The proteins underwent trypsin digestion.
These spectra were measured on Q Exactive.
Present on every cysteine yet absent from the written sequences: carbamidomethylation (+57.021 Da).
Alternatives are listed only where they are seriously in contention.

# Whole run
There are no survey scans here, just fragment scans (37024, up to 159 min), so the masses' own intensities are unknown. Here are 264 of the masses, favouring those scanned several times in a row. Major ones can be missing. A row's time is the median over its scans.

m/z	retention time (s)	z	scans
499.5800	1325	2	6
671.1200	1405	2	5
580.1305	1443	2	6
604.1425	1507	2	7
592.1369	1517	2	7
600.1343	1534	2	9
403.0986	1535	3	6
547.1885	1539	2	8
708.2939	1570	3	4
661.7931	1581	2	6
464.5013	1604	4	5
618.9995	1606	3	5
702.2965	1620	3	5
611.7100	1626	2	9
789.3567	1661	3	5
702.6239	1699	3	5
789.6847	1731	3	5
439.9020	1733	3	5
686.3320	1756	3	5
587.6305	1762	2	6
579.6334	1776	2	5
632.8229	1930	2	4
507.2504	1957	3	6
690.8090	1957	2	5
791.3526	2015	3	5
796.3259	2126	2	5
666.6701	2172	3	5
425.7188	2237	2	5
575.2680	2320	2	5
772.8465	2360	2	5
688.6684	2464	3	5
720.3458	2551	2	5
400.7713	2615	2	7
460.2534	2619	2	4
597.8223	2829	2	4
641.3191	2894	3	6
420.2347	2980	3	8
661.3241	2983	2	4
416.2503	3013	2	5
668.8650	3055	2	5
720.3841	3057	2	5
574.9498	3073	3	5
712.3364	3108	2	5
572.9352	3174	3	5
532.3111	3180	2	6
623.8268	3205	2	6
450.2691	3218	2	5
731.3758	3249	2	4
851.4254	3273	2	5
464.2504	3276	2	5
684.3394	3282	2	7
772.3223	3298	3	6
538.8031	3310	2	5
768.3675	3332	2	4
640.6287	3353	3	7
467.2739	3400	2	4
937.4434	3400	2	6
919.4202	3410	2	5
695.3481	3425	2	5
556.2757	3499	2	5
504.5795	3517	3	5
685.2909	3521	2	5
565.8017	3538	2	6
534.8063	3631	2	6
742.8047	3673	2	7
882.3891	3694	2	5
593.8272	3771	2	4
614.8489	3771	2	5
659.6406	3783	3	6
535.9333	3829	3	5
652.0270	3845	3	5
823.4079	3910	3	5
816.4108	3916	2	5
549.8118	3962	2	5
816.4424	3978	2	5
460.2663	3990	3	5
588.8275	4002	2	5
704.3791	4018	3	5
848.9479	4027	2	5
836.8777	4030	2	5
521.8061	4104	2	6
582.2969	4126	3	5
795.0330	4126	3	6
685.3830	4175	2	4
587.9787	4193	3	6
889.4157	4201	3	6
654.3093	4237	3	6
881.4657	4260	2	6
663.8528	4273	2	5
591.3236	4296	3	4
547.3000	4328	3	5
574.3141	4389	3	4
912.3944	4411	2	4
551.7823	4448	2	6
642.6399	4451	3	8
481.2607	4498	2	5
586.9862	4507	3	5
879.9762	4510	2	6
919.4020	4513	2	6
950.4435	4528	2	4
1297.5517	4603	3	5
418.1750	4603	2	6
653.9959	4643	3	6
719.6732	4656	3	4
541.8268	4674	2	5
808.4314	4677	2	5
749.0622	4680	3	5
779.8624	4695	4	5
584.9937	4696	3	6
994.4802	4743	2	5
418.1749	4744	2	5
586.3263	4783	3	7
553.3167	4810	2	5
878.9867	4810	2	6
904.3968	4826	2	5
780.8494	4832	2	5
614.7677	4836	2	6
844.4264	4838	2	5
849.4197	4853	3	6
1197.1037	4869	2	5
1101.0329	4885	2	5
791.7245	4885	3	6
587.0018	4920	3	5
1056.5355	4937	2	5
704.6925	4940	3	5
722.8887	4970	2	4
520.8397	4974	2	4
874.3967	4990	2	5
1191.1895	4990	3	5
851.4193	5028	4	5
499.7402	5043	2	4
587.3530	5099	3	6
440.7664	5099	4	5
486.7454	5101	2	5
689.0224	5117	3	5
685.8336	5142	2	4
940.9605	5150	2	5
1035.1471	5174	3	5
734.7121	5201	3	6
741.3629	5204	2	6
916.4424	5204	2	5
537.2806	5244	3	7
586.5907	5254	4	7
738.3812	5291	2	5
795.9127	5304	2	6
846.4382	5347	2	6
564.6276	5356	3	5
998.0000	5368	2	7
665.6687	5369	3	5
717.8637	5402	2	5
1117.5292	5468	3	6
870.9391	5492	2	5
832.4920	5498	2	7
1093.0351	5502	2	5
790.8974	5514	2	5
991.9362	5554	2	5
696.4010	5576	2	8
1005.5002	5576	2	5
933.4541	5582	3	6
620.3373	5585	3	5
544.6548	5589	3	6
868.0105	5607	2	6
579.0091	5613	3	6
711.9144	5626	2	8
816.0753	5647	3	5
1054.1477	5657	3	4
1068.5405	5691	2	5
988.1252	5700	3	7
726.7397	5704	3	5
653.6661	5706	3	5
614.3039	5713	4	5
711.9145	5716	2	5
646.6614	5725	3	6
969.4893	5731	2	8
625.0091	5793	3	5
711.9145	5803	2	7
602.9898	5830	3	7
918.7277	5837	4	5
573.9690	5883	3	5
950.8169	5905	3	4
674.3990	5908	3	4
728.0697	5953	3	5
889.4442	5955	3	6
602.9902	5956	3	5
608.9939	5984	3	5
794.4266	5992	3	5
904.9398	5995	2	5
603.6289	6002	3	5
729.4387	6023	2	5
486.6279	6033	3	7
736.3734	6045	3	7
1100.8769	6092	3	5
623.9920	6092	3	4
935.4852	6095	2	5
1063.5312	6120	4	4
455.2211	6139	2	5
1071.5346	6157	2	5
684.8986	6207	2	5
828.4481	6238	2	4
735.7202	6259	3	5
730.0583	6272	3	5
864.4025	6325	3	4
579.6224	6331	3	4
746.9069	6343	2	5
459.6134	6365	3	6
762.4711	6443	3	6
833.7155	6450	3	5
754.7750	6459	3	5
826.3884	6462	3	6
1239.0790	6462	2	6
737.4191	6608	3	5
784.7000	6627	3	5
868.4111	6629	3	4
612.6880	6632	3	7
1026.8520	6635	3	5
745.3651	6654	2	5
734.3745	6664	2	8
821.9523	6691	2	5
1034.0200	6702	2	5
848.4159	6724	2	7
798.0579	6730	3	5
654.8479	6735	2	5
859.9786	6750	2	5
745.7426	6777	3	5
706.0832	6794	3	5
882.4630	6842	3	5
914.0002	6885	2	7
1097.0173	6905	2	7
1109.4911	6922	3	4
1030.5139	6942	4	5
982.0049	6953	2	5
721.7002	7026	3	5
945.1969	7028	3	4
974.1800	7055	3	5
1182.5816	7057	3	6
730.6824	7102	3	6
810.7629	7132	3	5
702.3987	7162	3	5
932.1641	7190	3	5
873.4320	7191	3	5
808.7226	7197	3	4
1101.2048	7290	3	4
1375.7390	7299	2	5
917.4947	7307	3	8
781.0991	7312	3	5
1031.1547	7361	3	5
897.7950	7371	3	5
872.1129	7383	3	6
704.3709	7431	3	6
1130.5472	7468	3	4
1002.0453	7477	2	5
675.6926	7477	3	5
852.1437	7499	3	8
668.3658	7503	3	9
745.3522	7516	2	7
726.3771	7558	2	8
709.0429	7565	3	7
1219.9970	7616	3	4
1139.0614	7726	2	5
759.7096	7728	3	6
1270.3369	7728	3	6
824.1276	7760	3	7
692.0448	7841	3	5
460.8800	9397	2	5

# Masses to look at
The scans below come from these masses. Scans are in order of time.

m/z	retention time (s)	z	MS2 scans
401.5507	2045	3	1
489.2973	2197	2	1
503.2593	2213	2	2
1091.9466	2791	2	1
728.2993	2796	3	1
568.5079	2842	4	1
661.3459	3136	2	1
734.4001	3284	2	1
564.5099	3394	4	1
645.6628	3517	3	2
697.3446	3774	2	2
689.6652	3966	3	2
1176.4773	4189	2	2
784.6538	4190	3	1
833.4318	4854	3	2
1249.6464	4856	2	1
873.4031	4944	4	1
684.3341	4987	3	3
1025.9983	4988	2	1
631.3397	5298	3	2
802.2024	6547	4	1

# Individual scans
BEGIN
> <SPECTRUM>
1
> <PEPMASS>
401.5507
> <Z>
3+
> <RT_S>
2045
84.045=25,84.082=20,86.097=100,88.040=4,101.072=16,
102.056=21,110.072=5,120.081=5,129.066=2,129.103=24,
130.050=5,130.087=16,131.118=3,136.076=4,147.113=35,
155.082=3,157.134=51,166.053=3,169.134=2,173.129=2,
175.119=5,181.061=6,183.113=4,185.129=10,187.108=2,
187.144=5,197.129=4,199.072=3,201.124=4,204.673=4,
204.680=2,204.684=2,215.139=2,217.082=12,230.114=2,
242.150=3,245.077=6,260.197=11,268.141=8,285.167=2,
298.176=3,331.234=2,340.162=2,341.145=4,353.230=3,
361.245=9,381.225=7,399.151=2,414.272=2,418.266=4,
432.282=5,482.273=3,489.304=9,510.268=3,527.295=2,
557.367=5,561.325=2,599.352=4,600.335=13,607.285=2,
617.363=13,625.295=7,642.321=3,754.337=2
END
Match: QRLEDEATIK
How sure: 99%
Competing matches: n/a
Identified fragments: 147.113 is y1; 260.197 is y2; 361.245 is y3; 432.282 is y4; 561.325 is y5; 285.167 is b2; 527.295 is b4; 642.321 is b5; 129.103 is y1-H2O; 130.087 is y1-NH3; 414.272 is y4-H2O; 268.141 is b2-NH3; 381.225 is b3-NH3; 510.268 is b4-NH3; 625.295 is b5-NH3; 754.337 is b6-NH3; 101.072 is a1; 187.144 is int. TI-CO; 197.129 is int. TI-H2O; 215.139 is int. TI; 217.082 is int. ED-CO; 245.077 is int. ED; 84.045 is imm E-H2O; 84.082 is imm K-NH3; 86.097 is imm L/I; 88.040 is imm D; 102.056 is imm E

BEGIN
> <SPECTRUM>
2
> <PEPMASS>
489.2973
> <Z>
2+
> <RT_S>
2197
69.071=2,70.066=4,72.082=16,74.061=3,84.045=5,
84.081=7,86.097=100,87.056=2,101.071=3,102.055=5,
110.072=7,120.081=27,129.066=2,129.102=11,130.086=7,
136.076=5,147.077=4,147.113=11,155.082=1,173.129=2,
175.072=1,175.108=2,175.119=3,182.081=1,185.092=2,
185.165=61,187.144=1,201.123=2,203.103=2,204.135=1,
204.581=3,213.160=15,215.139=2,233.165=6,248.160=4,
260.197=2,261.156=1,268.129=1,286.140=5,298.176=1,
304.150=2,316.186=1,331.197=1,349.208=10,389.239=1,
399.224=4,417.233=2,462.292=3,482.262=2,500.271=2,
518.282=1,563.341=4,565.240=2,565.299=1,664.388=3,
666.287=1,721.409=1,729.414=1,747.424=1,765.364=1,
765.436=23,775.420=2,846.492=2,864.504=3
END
Match: IVTTTITTK
How sure: 99%
Competing matches: n/a
Identified fragments: 147.113 is y1; 248.160 is y2; 349.208 is y3; 462.292 is y4; 563.341 is y5; 664.388 is y6; 765.436 is y7; 864.504 is y8; 213.160 is b2; 129.102 is y1-H2O; 130.086 is y1-NH3; 331.197 is y3-H2O; 747.424 is y7-H2O; 846.492 is y8-H2O; 185.165 is a2; 173.129 is int. VT-CO; 175.108 is int. TT-CO; 185.092 is int. TT-H2O; 187.144 is int. TI-CO; 201.123 is int. VT; 203.103 is int. TT; 215.139 is int. TI; 286.140 is int. TTT-H2O; 298.176 is int. TTI-H2O; 304.150 is int. TTT; 316.186 is int. TTI; 417.233 is int. TTTI; 72.082 is imm V; 74.061 is imm T; 84.081 is imm K-NH3; 86.097 is imm L/I

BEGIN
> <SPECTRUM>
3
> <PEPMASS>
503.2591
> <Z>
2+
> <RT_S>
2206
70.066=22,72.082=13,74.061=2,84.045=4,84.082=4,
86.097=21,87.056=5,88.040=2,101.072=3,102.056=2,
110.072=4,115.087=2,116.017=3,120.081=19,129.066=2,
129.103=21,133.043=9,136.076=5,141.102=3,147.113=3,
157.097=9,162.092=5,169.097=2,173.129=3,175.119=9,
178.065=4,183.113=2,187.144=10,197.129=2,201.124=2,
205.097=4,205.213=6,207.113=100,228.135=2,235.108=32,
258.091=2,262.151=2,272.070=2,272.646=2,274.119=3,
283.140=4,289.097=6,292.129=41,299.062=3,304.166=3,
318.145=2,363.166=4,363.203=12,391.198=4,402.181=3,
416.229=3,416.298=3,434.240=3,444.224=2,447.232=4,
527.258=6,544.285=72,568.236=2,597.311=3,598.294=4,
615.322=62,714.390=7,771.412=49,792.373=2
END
Match: SFGVAPGQSR
How sure: 99%
Competing matches: n/a
Identified fragments: 175.119 is y1; 262.151 is y2; 447.232 is y4; 544.285 is y5; 272.646 is y5²⁺; 615.322 is y6; 714.390 is y7; 771.412 is y8; 235.108 is b2; 292.129 is b3; 391.198 is b4; 527.258 is y5-NH3; 597.311 is y6-H2O; 274.119 is b3-H2O; 444.224 is b5-H2O; 598.294 is b7-H2O; 207.113 is a2; 363.203 is a4; 129.103 is int. GV-CO; 141.102 is int. AP-CO; 157.097 is int. GV; 169.097 is int. AP; 205.097 is int. FG; 228.135 is int. GVA; 283.140 is int. PGQ; 304.166 is int. FGV; 70.066 is imm P; 72.082 is imm V; 84.045 is imm Q-NH3; 101.072 is imm Q; 120.081 is imm F

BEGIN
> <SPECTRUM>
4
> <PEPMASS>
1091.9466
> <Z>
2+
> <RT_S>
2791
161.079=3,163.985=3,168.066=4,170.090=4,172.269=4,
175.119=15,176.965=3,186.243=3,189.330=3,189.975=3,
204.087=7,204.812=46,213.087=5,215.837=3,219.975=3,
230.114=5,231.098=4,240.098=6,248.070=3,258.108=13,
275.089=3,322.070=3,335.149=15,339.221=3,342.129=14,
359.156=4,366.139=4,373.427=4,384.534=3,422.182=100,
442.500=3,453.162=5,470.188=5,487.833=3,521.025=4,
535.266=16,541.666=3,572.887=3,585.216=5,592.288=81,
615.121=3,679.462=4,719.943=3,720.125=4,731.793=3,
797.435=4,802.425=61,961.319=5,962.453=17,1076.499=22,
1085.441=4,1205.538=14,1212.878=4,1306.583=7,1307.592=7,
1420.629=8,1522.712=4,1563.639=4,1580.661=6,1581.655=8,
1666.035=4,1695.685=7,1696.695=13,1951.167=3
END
Match: QETEDCNTENCPIGISCR
How sure: 99%
Competing matches: n/a
Identified fragments: 175.119 is y1; 335.149 is y2; 422.182 is y3; 535.266 is y4; 592.288 is y5; 802.425 is y7; 962.453 is y8; 1076.499 is y9; 1205.538 is y10; 1306.583 is y11; 1420.629 is y12; 1580.661 is y13; 1695.685 is y14; 258.108 is b2; 359.156 is b3; 1563.639 is y13-NH3; 240.098 is b2-H2O; 342.129 is b3-NH3; 470.188 is b4-H2O; 585.216 is b5-H2O; 961.319 is b8-NH3; 230.114 is a2; 213.087 is int. ET-H2O; 231.098 is int. ET; 248.070 is int. SC; 1307.592 is y11 isotope; 1581.655 is y13 isotope; 1696.695 is y14 isotope

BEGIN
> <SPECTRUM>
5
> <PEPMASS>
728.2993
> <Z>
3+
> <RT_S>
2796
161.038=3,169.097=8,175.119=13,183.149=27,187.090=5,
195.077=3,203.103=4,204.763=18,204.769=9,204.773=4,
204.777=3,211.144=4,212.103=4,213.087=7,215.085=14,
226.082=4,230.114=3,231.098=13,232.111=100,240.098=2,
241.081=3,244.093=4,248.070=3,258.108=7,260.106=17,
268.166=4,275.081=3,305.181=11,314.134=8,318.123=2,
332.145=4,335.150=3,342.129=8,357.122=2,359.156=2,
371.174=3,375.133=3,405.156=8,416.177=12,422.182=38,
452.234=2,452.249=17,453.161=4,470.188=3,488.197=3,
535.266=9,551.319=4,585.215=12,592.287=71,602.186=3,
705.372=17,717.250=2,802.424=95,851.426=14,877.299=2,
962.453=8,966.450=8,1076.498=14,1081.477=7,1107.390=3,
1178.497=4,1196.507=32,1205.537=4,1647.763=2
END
The same neutral mass as scan 4, at another charge and at about the same time. The peaks in common include that scan's y2, y3, y4, y5, y7, y8, y9 and y10.
Match: QETEDCNTENCPIGISCR
How sure: 99%
Competing matches: n/a
Identified fragments: 175.119 is y1; 335.150 is y2; 422.182 is y3; 535.266 is y4; 592.287 is y5; 705.372 is y6; 802.424 is y7; 962.453 is y8; 1076.498 is y9; 1205.537 is y10; 258.108 is b2; 359.156 is b3; 488.197 is b4; 877.299 is b7; 1107.390 is b9; 318.123 is y2-NH3; 405.156 is y3-NH3; 240.098 is b2-H2O; 241.081 is b2-NH3; 342.129 is b3-NH3; 470.188 is b4-H2O; 585.215 is b5-H2O; 230.114 is a2; 183.149 is int. PI-CO; 203.103 is int. ET-CO; 211.144 is int. PI; 213.087 is int. ET-H2O; 226.082 is int. EN-H2O; 231.098 is int. ET; 244.093 is int. EN; 248.070 is int. SC; 268.166 is int. PIG; 275.081 is int. CN; 371.174 is int. CPI

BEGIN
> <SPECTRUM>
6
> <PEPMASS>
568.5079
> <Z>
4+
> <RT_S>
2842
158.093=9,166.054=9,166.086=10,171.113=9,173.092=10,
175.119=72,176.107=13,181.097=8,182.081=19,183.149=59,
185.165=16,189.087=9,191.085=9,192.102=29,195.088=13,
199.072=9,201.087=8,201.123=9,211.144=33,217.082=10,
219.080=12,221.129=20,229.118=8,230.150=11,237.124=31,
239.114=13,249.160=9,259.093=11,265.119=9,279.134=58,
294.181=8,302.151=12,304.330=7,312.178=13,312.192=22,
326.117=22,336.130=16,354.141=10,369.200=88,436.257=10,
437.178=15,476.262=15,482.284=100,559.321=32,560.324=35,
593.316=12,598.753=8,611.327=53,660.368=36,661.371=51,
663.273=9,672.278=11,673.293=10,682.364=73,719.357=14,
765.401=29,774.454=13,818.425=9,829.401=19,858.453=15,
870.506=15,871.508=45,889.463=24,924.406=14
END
Match: ESHTFAHTSSEEVM(+15.99)AELGHR
How sure: 99%
Competing matches: n/a
Identified fragments: 175.119 is y1; 312.178 is y2; 369.200 is y3; 482.284 is y4; 611.327 is y5; 682.364 is y6; 829.401 is y7; 217.082 is b2; 354.141 is b3; 673.293 is b6; 672.278 is b12²⁺; 158.093 is y1-NH3; 593.316 is y5-H2O; 765.401 is y7-CH4SO; 199.072 is b2-H2O; 336.130 is b3-H2O; 437.178 is b4-H2O; 598.753 is b11-H2O²⁺; 663.273 is b12-H2O²⁺; 189.087 is a2

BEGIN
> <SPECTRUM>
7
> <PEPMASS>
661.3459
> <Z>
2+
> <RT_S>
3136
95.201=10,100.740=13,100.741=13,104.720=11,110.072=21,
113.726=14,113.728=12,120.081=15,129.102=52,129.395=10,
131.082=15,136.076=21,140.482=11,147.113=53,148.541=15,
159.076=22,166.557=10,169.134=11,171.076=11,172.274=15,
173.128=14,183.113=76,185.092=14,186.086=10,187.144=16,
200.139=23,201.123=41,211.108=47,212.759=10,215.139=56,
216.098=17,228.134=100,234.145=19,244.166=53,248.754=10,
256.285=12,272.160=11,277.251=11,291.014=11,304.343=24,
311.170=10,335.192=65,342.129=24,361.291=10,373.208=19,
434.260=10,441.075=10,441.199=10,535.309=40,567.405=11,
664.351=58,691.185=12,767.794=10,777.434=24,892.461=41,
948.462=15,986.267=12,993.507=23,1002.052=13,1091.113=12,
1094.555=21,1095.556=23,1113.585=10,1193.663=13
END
Match: LNTTDLETVTSK
How sure: 99%
Competing matches: n/a
Identified fragments: 147.113 is y1; 234.145 is y2; 335.192 is y3; 434.260 is y4; 535.309 is y5; 664.351 is y6; 777.434 is y7; 892.461 is y8; 993.507 is y9; 1094.555 is y10; 228.134 is b2; 129.102 is y1-H2O; 211.108 is b2-NH3; 311.170 is b3-H2O; 200.139 is a2; 1095.556 is y10 isotope

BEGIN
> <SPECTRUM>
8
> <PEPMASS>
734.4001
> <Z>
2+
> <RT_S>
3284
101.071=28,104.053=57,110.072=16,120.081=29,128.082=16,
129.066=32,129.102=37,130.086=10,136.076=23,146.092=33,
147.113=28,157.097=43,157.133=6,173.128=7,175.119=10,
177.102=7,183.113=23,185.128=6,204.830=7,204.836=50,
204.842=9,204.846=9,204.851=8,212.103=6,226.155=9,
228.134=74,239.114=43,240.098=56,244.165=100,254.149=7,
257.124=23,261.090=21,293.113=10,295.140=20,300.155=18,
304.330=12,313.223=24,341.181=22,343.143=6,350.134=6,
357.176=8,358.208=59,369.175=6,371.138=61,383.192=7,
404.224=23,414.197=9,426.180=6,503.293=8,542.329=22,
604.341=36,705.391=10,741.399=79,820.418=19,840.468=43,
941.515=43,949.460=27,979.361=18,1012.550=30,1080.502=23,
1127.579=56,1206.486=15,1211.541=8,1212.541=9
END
Match: VGALDATVHTVTAGR
How sure: 99%
Competing matches: n/a
Identified fragments: 175.119 is y1; 404.224 is y4; 503.293 is y5; 604.341 is y6; 741.399 is y7; 840.468 is y8; 941.515 is y9; 1012.550 is y10; 1127.579 is y11; 157.097 is b2; 228.134 is b3; 129.102 is a2; 300.155 is int. ALD; 357.176 is int. GALD; 110.072 is imm H
Apparently also in the isolation window: QQMMEDYAINPK, charge 2, m/z 734.34; its peaks: 147.113 is y1; 244.165 is y2; 257.124 is b2; 358.208 is y3; 542.329 is y5; 705.391 is y6; 820.418 is y7; 949.460 is y8; 1080.502 is y9; 1211.541 is y10

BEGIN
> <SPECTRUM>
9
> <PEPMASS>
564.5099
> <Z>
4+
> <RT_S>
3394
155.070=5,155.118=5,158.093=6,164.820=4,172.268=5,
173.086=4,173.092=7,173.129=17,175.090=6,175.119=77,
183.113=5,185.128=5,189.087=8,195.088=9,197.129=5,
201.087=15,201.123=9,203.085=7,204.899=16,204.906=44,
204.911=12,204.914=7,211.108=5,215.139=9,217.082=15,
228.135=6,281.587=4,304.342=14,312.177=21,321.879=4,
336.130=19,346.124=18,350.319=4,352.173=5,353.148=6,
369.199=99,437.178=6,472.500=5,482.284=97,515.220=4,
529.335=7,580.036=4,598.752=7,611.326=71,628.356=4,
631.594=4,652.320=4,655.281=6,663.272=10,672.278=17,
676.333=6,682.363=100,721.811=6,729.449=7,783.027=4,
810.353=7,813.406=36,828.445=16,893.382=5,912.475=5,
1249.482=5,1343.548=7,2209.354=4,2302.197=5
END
Against scan 6, the neutral mass is about 15.99 Da lighter. Recurring here: that scan's b2, b12²⁺, y1, y2, y3, y4, y5 and y6. Shifted by that mass: scan 6's y7 to 813.406.
Match: ESHTFAHTSSEEVMAELGHR
How sure: 99%
Competing matches: n/a
Identified fragments: 175.119 is y1; 312.177 is y2; 369.199 is y3; 482.284 is y4; 611.326 is y5; 682.363 is y6; 813.406 is y7; 912.475 is y8; 217.082 is b2; 810.353 is b7; 1343.548 is b12; 672.278 is b12²⁺; 721.811 is b13²⁺; 158.093 is y1-NH3; 352.173 is y3-NH3; 336.130 is b3-H2O; 437.178 is b4-H2O; 655.281 is b6-H2O; 893.382 is b8-H2O; 598.752 is b11-H2O²⁺; 663.272 is b12-H2O²⁺; 189.087 is a2; 173.092 is int. AE-CO; 175.090 is int. MA-CO; 195.088 is int. GH; 201.087 is int. AE; 203.085 is int. MA; 346.124 is int. SEE

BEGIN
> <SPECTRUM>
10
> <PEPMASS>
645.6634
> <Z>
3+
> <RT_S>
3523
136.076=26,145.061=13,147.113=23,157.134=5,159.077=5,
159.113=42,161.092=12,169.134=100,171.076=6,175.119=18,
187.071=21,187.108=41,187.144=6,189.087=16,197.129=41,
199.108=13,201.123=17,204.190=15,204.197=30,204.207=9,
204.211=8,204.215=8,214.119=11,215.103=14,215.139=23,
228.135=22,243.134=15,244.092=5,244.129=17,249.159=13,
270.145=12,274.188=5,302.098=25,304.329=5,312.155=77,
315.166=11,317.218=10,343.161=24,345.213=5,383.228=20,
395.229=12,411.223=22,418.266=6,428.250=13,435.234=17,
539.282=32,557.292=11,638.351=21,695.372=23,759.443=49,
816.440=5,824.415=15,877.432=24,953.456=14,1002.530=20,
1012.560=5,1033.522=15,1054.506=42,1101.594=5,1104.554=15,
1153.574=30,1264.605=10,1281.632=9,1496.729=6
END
Match: SGVPVDVQVTEEGKDTFK
How sure: 99%
Competing matches: n/a
Identified fragments: 147.113 is y1; 395.229 is y3; 638.351 is y5; 695.372 is y6; 824.415 is y7; 953.456 is y8; 1054.506 is y9; 1153.574 is y10; 1281.632 is y11; 145.061 is b2; 244.129 is b3; 1264.605 is y11-NH3
Apparently also in the isolation window: TSVNEPMLTGIK, charge 2, m/z 645.34; its peaks: 189.087 is b2; 317.218 is y3; 418.266 is y4; 759.443 is y7; 1002.530 is y9; 1101.594 is y10

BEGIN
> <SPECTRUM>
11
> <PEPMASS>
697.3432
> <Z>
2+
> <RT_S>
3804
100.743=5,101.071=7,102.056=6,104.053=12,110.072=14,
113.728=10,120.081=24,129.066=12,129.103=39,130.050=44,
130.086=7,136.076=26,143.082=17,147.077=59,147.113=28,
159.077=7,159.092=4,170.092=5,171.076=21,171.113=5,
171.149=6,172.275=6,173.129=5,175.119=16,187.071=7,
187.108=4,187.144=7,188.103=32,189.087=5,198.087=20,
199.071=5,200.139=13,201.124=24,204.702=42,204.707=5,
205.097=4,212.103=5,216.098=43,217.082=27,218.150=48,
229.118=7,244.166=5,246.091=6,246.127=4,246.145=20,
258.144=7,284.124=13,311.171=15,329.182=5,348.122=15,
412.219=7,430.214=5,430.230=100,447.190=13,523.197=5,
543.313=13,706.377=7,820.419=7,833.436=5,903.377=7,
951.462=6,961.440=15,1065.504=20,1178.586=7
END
Match: NTLNMNYLPDAK
How sure: 98%
Competing matches: n/a
Identified fragments: 147.113 is y1; 218.150 is y2; 430.230 is y4; 543.313 is y5; 706.377 is y6; 820.419 is y7; 951.462 is y8; 1065.504 is y9; 1178.586 is y10; 216.098 is b2; 329.182 is b3; 129.103 is y1-H2O; 130.086 is y1-NH3; 200.139 is y2-H2O; 201.124 is y2-NH3; 412.219 is y4-H2O; 198.087 is b2-H2O; 199.071 is b2-NH3; 311.171 is b3-H2O; 188.103 is a2; 159.077 is int. DA-CO; 187.071 is int. DA; 246.091 is int. NM; 284.124 is int. PDA; 523.197 is int. NMNY; 104.053 is imm M; 136.076 is imm Y

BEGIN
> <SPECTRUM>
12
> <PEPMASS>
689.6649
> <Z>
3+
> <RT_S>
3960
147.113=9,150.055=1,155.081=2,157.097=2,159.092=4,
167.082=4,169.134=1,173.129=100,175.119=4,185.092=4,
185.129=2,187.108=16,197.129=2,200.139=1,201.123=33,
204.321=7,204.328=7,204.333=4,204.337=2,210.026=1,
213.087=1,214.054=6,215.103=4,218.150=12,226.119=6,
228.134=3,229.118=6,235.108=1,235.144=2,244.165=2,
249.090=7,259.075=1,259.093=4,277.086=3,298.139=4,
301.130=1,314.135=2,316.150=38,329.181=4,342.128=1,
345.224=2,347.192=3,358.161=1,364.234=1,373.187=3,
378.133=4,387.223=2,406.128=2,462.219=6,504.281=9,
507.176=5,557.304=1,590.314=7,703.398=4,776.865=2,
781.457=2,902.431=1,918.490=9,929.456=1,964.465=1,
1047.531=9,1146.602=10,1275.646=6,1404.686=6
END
Match: SLDVTM(+15.99)EEVESQIKDEAK
How sure: 99%
Competing matches: n/a
Identified fragments: 147.113 is y1; 218.150 is y2; 347.192 is y3; 462.219 is y4; 590.314 is y5; 703.398 is y6; 918.490 is y8; 1047.531 is y9; 1146.602 is y10; 1275.646 is y11; 1404.686 is y12; 201.123 is b2; 316.150 is b3; 200.139 is y2-H2O; 329.181 is y3-H2O; 298.139 is b3-H2O; 173.129 is a2; 187.108 is int. DV-CO; 215.103 is int. DV; 229.118 is int. LD; 249.090 is int. TM(+15.99); 259.075 is int. M(+15.99)E-H2O; 259.093 is int. EE; 277.086 is int. M(+15.99)E; 358.161 is int. EEV; 378.133 is int. TM(+15.99)E; 406.128 is int. M(+15.99)EE; 507.176 is int. TM(+15.99)EE

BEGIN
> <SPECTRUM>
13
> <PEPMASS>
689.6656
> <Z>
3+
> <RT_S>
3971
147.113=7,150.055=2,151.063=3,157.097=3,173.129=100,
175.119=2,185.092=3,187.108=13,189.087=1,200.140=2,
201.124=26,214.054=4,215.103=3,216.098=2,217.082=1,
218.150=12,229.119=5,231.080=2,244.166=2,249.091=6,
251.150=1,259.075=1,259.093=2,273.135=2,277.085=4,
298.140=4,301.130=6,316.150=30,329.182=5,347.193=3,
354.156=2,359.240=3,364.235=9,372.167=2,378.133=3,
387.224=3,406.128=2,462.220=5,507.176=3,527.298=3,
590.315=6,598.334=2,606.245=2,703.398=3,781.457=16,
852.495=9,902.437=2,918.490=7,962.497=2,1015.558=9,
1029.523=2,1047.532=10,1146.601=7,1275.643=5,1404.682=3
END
Same precursor as scan 12 and at about the same time. Shared peaks include that scan's y4, y5, y6, y8, y9, y10, y11 and y12.
Match: SLDVTM(+15.99)EEVESQIKDEAK
How sure: 99%
Competing matches: n/a
Identified fragments: 147.113 is y1; 218.150 is y2; 347.193 is y3; 462.220 is y4; 590.315 is y5; 703.398 is y6; 918.490 is y8; 1047.532 is y9; 1146.601 is y10; 1275.643 is y11; 1404.682 is y12; 201.124 is b2; 316.150 is b3; 200.140 is y2-H2O; 329.182 is y3-H2O; 1029.523 is y9-H2O; 298.140 is b3-H2O; 173.129 is a2; 187.108 is int. DV-CO; 189.087 is int. ES-CO; 215.103 is int. DV; 216.098 is int. SQ; 217.082 is int. ES; 229.119 is int. LD; 231.080 is int. TM(+15.99)-H2O; 249.091 is int. TM(+15.99); 259.075 is int. M(+15.99)E-H2O; 259.093 is int. EE; 277.085 is int. M(+15.99)E; 378.133 is int. TM(+15.99)E; 406.128 is int. M(+15.99)EE; 507.176 is int. TM(+15.99)EE
Apparently also in the isolation window: ILHYAPPLDLAR, charge 2, m/z 689.90; its peaks: 175.119 is y1; 359.240 is y3; 364.235 is b3; 527.298 is b4; 598.334 is b5; 781.457 is y7; 852.495 is y8; 1015.558 is y9

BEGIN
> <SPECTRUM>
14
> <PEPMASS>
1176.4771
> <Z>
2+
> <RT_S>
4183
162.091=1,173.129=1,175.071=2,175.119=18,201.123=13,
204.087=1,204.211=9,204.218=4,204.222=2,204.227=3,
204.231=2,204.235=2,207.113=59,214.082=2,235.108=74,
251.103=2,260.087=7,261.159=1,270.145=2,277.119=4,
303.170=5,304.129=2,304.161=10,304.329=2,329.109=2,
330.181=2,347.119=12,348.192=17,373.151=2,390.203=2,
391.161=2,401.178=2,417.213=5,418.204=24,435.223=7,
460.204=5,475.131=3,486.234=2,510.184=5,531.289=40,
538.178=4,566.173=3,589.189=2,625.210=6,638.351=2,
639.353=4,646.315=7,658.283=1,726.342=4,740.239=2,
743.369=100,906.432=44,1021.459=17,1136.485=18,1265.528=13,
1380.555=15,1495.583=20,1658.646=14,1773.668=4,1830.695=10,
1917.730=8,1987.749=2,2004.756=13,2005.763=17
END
Match: SFISSGDYDDEDDYPDLNER
How sure: 99%
Competing matches: n/a
Identified fragments: 175.119 is y1; 304.161 is y2; 418.204 is y3; 531.289 is y4; 646.315 is y5; 743.369 is y6; 906.432 is y7; 1021.459 is y8; 1136.485 is y9; 1265.528 is y10; 1380.555 is y11; 1495.583 is y12; 1658.646 is y13; 1773.668 is y14; 1830.695 is y15; 1917.730 is y16; 2004.756 is y17; 235.108 is b2; 348.192 is b3; 435.223 is b4; 401.178 is y3-NH3; 726.342 is y6-NH3; 330.181 is b3-H2O; 417.213 is b4-H2O; 207.113 is a2; 173.129 is int. IS-CO; 175.071 is int. SS; 201.123 is int. IS; 260.087 is int. SGD; 261.159 is int. FI; 347.119 is int. SSGD; 475.131 is int. DDED; 2005.763 is y17 isotope

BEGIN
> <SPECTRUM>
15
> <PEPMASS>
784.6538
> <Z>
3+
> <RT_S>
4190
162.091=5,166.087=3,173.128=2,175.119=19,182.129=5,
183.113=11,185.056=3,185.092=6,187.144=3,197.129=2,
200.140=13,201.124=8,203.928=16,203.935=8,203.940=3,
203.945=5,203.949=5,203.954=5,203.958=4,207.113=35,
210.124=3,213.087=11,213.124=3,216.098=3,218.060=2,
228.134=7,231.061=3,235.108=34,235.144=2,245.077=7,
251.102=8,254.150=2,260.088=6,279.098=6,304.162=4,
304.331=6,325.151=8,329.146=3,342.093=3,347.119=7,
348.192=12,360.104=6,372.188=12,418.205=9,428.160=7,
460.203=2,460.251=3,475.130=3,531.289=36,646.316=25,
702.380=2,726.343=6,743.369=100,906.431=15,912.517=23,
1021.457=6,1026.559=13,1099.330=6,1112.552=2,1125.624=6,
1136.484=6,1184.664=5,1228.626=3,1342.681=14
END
Same neutral mass as scan 14, at another charge and at about the same time. Recurring here: scan 14's y2, y3, y4, y5, y6, y7, y8 and y9.
Match: SFISSGDYDDEDDYPDLNER
How sure: 99%
Competing matches: n/a
Identified fragments: 175.119 is y1; 304.162 is y2; 418.205 is y3; 531.289 is y4; 646.316 is y5; 743.369 is y6; 372.188 is y6²⁺; 906.431 is y7; 1021.457 is y8; 1136.484 is y9; 235.108 is b2; 348.192 is b3; 726.343 is y6-NH3; 207.113 is a2; 173.128 is int. IS-CO; 183.113 is int. IS-H2O; 185.092 is int. PD-CO; 200.140 is int. LN-CO; 201.124 is int. IS; 213.087 is int. PD; 228.134 is int. LN; 231.061 is int. DD; 245.077 is int. DE; 251.102 is int. DY-CO; 260.088 is int. SGD; 279.098 is int. DY; 342.093 is int. DDE-H2O; 347.119 is int. SSGD; 360.104 is int. DDE; 475.130 is int. DDED

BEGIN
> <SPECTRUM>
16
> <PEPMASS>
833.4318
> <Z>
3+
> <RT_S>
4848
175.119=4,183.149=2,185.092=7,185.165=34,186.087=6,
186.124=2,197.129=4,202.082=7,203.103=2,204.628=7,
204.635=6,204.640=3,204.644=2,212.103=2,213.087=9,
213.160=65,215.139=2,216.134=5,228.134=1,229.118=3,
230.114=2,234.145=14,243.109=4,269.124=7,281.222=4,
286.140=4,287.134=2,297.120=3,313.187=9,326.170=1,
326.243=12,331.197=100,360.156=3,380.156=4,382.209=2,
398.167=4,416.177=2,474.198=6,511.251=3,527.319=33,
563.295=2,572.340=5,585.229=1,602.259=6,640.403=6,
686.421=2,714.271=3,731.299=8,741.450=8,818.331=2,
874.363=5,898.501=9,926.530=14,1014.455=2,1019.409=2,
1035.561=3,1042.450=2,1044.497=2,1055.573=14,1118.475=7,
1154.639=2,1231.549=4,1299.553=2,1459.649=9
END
Match: LVIPDFNQESSNVEGQTLPVPSK
How sure: 90%
Competing matches: n/a
Identified fragments: 234.145 is y2; 331.197 is y3; 527.319 is y5; 640.403 is y6; 741.450 is y7; 926.530 is y9; 1055.573 is y10; 1154.639 is y11; 213.160 is b2; 326.243 is b3; 216.134 is y2-H2O; 313.187 is y3-H2O; 185.165 is a2; 185.092 is int. PS; 186.087 is int. GQ; 197.129 is int. PV; 202.082 is int. SN; 212.103 is int. QT-H2O; 213.087 is int. PD; 215.139 is int. TL; 229.118 is int. VE; 230.114 is int. QT; 243.109 is int. NQ; 269.124 is int. GQT-H2O; 286.140 is int. VEG; 287.134 is int. GQT; 326.170 is int. IPD; 360.156 is int. PDF; 416.177 is int. EGQT; 474.198 is int. PDFN; 602.259 is int. PDFNQ; 731.299 is int. PDFNQE

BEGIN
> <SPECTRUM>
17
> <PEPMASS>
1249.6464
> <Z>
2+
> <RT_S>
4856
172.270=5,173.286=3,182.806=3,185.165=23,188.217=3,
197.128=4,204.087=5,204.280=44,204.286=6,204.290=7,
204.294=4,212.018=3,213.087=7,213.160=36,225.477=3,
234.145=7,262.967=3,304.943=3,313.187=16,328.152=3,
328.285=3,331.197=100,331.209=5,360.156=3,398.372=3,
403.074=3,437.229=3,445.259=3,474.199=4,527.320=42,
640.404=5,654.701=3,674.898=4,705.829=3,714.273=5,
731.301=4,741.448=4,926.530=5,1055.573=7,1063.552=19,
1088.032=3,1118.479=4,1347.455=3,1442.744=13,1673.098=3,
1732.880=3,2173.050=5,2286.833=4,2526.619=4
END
The same neutral mass as scan 16, in a different charge state and at about the same time. Recurring here: that scan's b2, y2, y3, y5, y6, y7, y9 and y10.
Match: LVIPDFNQESSNVEGQTLPVPSK
How sure: 90%
Competing matches: n/a
Identified fragments: 234.145 is y2; 331.197 is y3; 527.320 is y5; 640.404 is y6; 741.448 is y7; 926.530 is y9; 1055.573 is y10; 1442.744 is y14; 2173.050 is y20; 213.160 is b2; 313.187 is y3-H2O; 185.165 is a2; 197.128 is int. PV; 213.087 is int. PD; 360.156 is int. PDF; 474.199 is int. PDFN; 731.301 is int. PDFNQE

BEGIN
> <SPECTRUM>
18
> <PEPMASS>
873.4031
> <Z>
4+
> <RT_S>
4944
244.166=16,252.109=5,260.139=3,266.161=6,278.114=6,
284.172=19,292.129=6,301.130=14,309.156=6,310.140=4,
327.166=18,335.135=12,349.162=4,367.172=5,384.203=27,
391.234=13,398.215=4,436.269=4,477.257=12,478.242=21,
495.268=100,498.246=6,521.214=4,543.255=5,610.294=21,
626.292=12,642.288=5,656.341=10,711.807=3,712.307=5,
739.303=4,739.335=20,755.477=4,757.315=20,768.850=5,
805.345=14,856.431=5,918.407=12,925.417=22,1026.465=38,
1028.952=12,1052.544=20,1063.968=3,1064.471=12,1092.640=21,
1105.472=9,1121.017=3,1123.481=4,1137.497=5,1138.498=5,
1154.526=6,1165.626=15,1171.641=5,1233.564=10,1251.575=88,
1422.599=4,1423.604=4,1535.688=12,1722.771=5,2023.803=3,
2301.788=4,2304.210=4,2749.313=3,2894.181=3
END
Match: FVHNCFPYHGYIWNYGALPQTWEDPNHK
How sure: 99%
Competing matches: n/a
Identified fragments: 284.172 is y2; 398.215 is y3; 495.268 is y4; 610.294 is y5; 739.335 is y6; 925.417 is y7; 1026.465 is y8; 1154.526 is y9; 1251.575 is y10; 626.292 is y10²⁺; 384.203 is b3; 498.246 is b4; 805.345 is b6; 1422.599 is b11; 711.807 is b11²⁺; 1535.688 is b12; 918.407 is b14²⁺; 1063.968 is b17²⁺; 266.161 is y2-H2O; 477.257 is y4-H2O; 478.242 is y4-NH3; 1137.497 is y9-NH3; 1233.564 is y10-H2O; 252.109 is int. HN; 278.114 is int. NY; 292.129 is int. YGA; 301.130 is int. YH; 309.156 is int. PQT-H2O; 327.166 is int. PQT; 335.135 is int. NYG; 349.162 is int. PNH; 521.214 is int. YHGY; 642.288 is int. PQTWE; 757.315 is int. PQTWED; 712.307 is b11²⁺ isotope; 1138.498 is y9-NH3 isotope; 1423.604 is b11 isotope

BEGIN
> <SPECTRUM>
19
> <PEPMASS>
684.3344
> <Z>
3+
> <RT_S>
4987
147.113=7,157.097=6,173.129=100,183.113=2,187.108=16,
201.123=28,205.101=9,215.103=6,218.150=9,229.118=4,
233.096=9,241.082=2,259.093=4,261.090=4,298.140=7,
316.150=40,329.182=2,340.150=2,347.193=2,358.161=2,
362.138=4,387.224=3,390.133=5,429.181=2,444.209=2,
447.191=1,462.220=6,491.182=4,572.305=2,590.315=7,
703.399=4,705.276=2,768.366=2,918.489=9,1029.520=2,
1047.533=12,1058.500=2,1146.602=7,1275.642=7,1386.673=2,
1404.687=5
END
Against scan 12, the neutral mass is about 15.99 Da lighter. Shared peaks include scan 12's y4, y5, y6, y8, y9, y10, y11 and y12.
Match: SLDVTMEEVESQIKDEAK
How sure: 99%
Competing matches: n/a
Identified fragments: 147.113 is y1; 218.150 is y2; 347.193 is y3; 462.220 is y4; 590.315 is y5; 703.399 is y6; 918.489 is y8; 1047.533 is y9; 1146.602 is y10; 1275.642 is y11; 1404.687 is y12; 768.366 is y13²⁺; 201.123 is b2; 316.150 is b3; 329.182 is y3-H2O; 444.209 is y4-H2O; 572.305 is y5-H2O; 1029.520 is y9-H2O; 1386.673 is y12-H2O; 183.113 is b2-H2O; 298.140 is b3-H2O; 173.129 is a2; 187.108 is int. DV-CO; 205.101 is int. TM-CO; 215.103 is int. DV; 229.118 is int. LD; 233.096 is int. TM; 241.082 is int. EE-H2O; 259.093 is int. EE; 261.090 is int. ME; 340.150 is int. EEV-H2O; 358.161 is int. EEV; 362.138 is int. TME; 390.133 is int. MEE; 447.191 is int. DVTM; 491.182 is int. TMEE

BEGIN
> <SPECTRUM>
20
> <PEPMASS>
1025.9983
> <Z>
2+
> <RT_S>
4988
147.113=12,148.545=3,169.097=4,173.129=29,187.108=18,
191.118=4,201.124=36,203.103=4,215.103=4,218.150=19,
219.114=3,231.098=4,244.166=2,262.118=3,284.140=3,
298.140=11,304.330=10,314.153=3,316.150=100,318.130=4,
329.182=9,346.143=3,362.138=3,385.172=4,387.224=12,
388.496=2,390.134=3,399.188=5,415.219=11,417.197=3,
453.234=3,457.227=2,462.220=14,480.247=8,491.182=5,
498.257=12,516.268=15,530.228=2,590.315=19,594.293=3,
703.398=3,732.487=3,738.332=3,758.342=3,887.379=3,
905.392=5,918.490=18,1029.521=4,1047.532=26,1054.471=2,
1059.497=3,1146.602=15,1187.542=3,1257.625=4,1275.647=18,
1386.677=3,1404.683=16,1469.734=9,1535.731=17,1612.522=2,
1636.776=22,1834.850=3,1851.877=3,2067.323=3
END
Same neutral mass as scan 19, in a different charge state and at about the same time. Shared peaks include that scan's y4, y5, y6, y8, y9, y10, y11 and y12.
Match: SLDVTMEEVESQIKDEAK
How sure: 99%
Competing matches: n/a
Identified fragments: 147.113 is y1; 218.150 is y2; 462.220 is y4; 590.315 is y5; 703.398 is y6; 918.490 is y8; 1047.532 is y9; 1146.602 is y10; 1275.647 is y11; 1404.683 is y12; 1535.731 is y13; 1636.776 is y14; 201.124 is b2; 316.150 is b3; 415.219 is b4; 516.268 is b5; 905.392 is b8; 329.182 is y3-H2O; 1029.521 is y9-H2O; 1257.625 is y11-H2O; 1386.677 is y12-H2O; 298.140 is b3-H2O; 498.257 is b5-H2O; 758.342 is b7-H2O; 887.379 is b8-H2O; 173.129 is a2; 387.224 is a4; 187.108 is int. DV-CO; 215.103 is int. DV; 362.138 is int. TME; 390.134 is int. MEE; 491.182 is int. TMEE

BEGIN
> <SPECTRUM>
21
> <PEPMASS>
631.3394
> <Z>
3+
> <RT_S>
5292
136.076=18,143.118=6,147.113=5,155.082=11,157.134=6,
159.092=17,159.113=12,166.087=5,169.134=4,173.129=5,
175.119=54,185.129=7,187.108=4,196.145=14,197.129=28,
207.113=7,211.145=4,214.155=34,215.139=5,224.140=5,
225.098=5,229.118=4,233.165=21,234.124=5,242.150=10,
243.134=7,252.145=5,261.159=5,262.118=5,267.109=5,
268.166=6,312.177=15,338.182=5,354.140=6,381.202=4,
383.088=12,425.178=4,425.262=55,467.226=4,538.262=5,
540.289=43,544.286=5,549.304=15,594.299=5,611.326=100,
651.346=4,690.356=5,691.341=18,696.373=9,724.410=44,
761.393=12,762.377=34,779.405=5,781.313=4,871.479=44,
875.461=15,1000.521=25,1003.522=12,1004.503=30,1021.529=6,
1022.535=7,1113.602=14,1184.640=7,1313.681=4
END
Match: QILSHEALEFLADLHR
How sure: 99%
Competing matches: n/a
Identified fragments: 175.119 is y1; 312.177 is y2; 425.262 is y3; 540.289 is y4; 611.326 is y5; 724.410 is y6; 871.479 is y7; 1000.521 is y8; 1113.602 is y9; 1184.640 is y10; 1313.681 is y11; 242.150 is b2; 779.405 is b7; 1021.529 is b9; 594.299 is y5-NH3; 224.140 is b2-H2O; 690.356 is b6-H2O; 691.341 is b6-NH3; 761.393 is b7-H2O; 762.377 is b7-NH3; 381.202 is b7-H2O²⁺; 875.461 is b8-NH3; 1003.522 is b9-H2O; 1004.503 is b9-NH3; 214.155 is a2; 157.134 is int. AL-CO; 185.129 is int. AL; 215.139 is int. LE-CO; 225.098 is int. SH; 229.118 is int. DL; 233.165 is int. FL-CO; 243.134 is int. LE; 261.159 is int. FL; 267.109 is int. HE; 338.182 is int. LSH; 354.140 is int. SHE; 425.178 is int. SHEA; 467.226 is int. LSHE; 1022.535 is b9 isotope

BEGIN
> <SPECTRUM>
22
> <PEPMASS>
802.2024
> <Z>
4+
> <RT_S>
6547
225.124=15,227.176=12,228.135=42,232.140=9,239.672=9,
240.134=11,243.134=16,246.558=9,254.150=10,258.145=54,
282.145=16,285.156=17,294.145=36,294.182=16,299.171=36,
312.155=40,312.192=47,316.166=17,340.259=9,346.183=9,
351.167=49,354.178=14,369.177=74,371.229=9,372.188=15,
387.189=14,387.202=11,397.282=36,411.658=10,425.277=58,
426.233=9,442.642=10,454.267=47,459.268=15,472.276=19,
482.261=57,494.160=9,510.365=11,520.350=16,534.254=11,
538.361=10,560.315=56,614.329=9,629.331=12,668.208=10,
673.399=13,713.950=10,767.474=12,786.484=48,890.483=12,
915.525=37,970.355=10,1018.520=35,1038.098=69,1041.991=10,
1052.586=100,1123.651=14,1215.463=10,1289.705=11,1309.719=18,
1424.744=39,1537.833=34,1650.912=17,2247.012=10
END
Match: ELSGLFSVQGIPTLILLDEKHEIITLNGR
How sure: 99%
Competing matches: n/a
Identified fragments: 232.140 is y2; 346.183 is y3; 459.268 is y4; 560.315 is y5; 673.399 is y6; 786.484 is y7; 915.525 is y8; 1052.586 is y9; 1309.719 is y11; 1424.744 is y12; 1537.833 is y13; 1650.912 is y14; 1038.098 is y18²⁺; 243.134 is b2; 387.189 is b4; 1018.520 is b10; 225.124 is b2-H2O; 312.155 is b3-H2O; 369.177 is b4-H2O; 482.261 is b5-H2O; 629.331 is b6-H2O; 227.176 is int. LI; 228.135 is int. VQ; 240.134 is int. EK-H2O; 258.145 is int. EK; 285.156 is int. VQG; 294.182 is int. IPT-H2O; 299.171 is int. QGI; 312.192 is int. IPT; 340.259 is int. LIL; 371.229 is int. LSGL; 372.188 is int. SVQG; 425.277 is int. IPTL; 538.361 is int. PTLIL

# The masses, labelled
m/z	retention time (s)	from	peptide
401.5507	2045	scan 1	QRLEDEATIK
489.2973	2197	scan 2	IVTTTITTK
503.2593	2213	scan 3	SFGVAPGQSR
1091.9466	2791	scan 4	QETEDCNTENCPIGISCR
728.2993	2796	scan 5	QETEDCNTENCPIGISCR
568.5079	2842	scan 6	ESHTFAHTSSEEVM(+15.99)AELGHR
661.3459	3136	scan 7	LNTTDLETVTSK
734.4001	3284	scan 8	VGALDATVHTVTAGR
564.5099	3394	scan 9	ESHTFAHTSSEEVMAELGHR
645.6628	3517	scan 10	SGVPVDVQVTEEGKDTFK
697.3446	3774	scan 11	NTLNMNYLPDAK
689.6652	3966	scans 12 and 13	SLDVTM(+15.99)EEVESQIKDEAK
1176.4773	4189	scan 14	SFISSGDYDDEDDYPDLNER
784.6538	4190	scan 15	SFISSGDYDDEDDYPDLNER
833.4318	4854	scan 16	LVIPDFNQESSNVEGQTLPVPSK
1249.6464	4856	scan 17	LVIPDFNQESSNVEGQTLPVPSK
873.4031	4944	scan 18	FVHNCFPYHGYIWNYGALPQTWEDPNHK
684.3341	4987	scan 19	SLDVTMEEVESQIKDEAK
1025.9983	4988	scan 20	SLDVTMEEVESQIKDEAK
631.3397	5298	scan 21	QILSHEALEFLADLHR
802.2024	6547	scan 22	ELSGLFSVQGIPTLILLDEKHEIITLNGR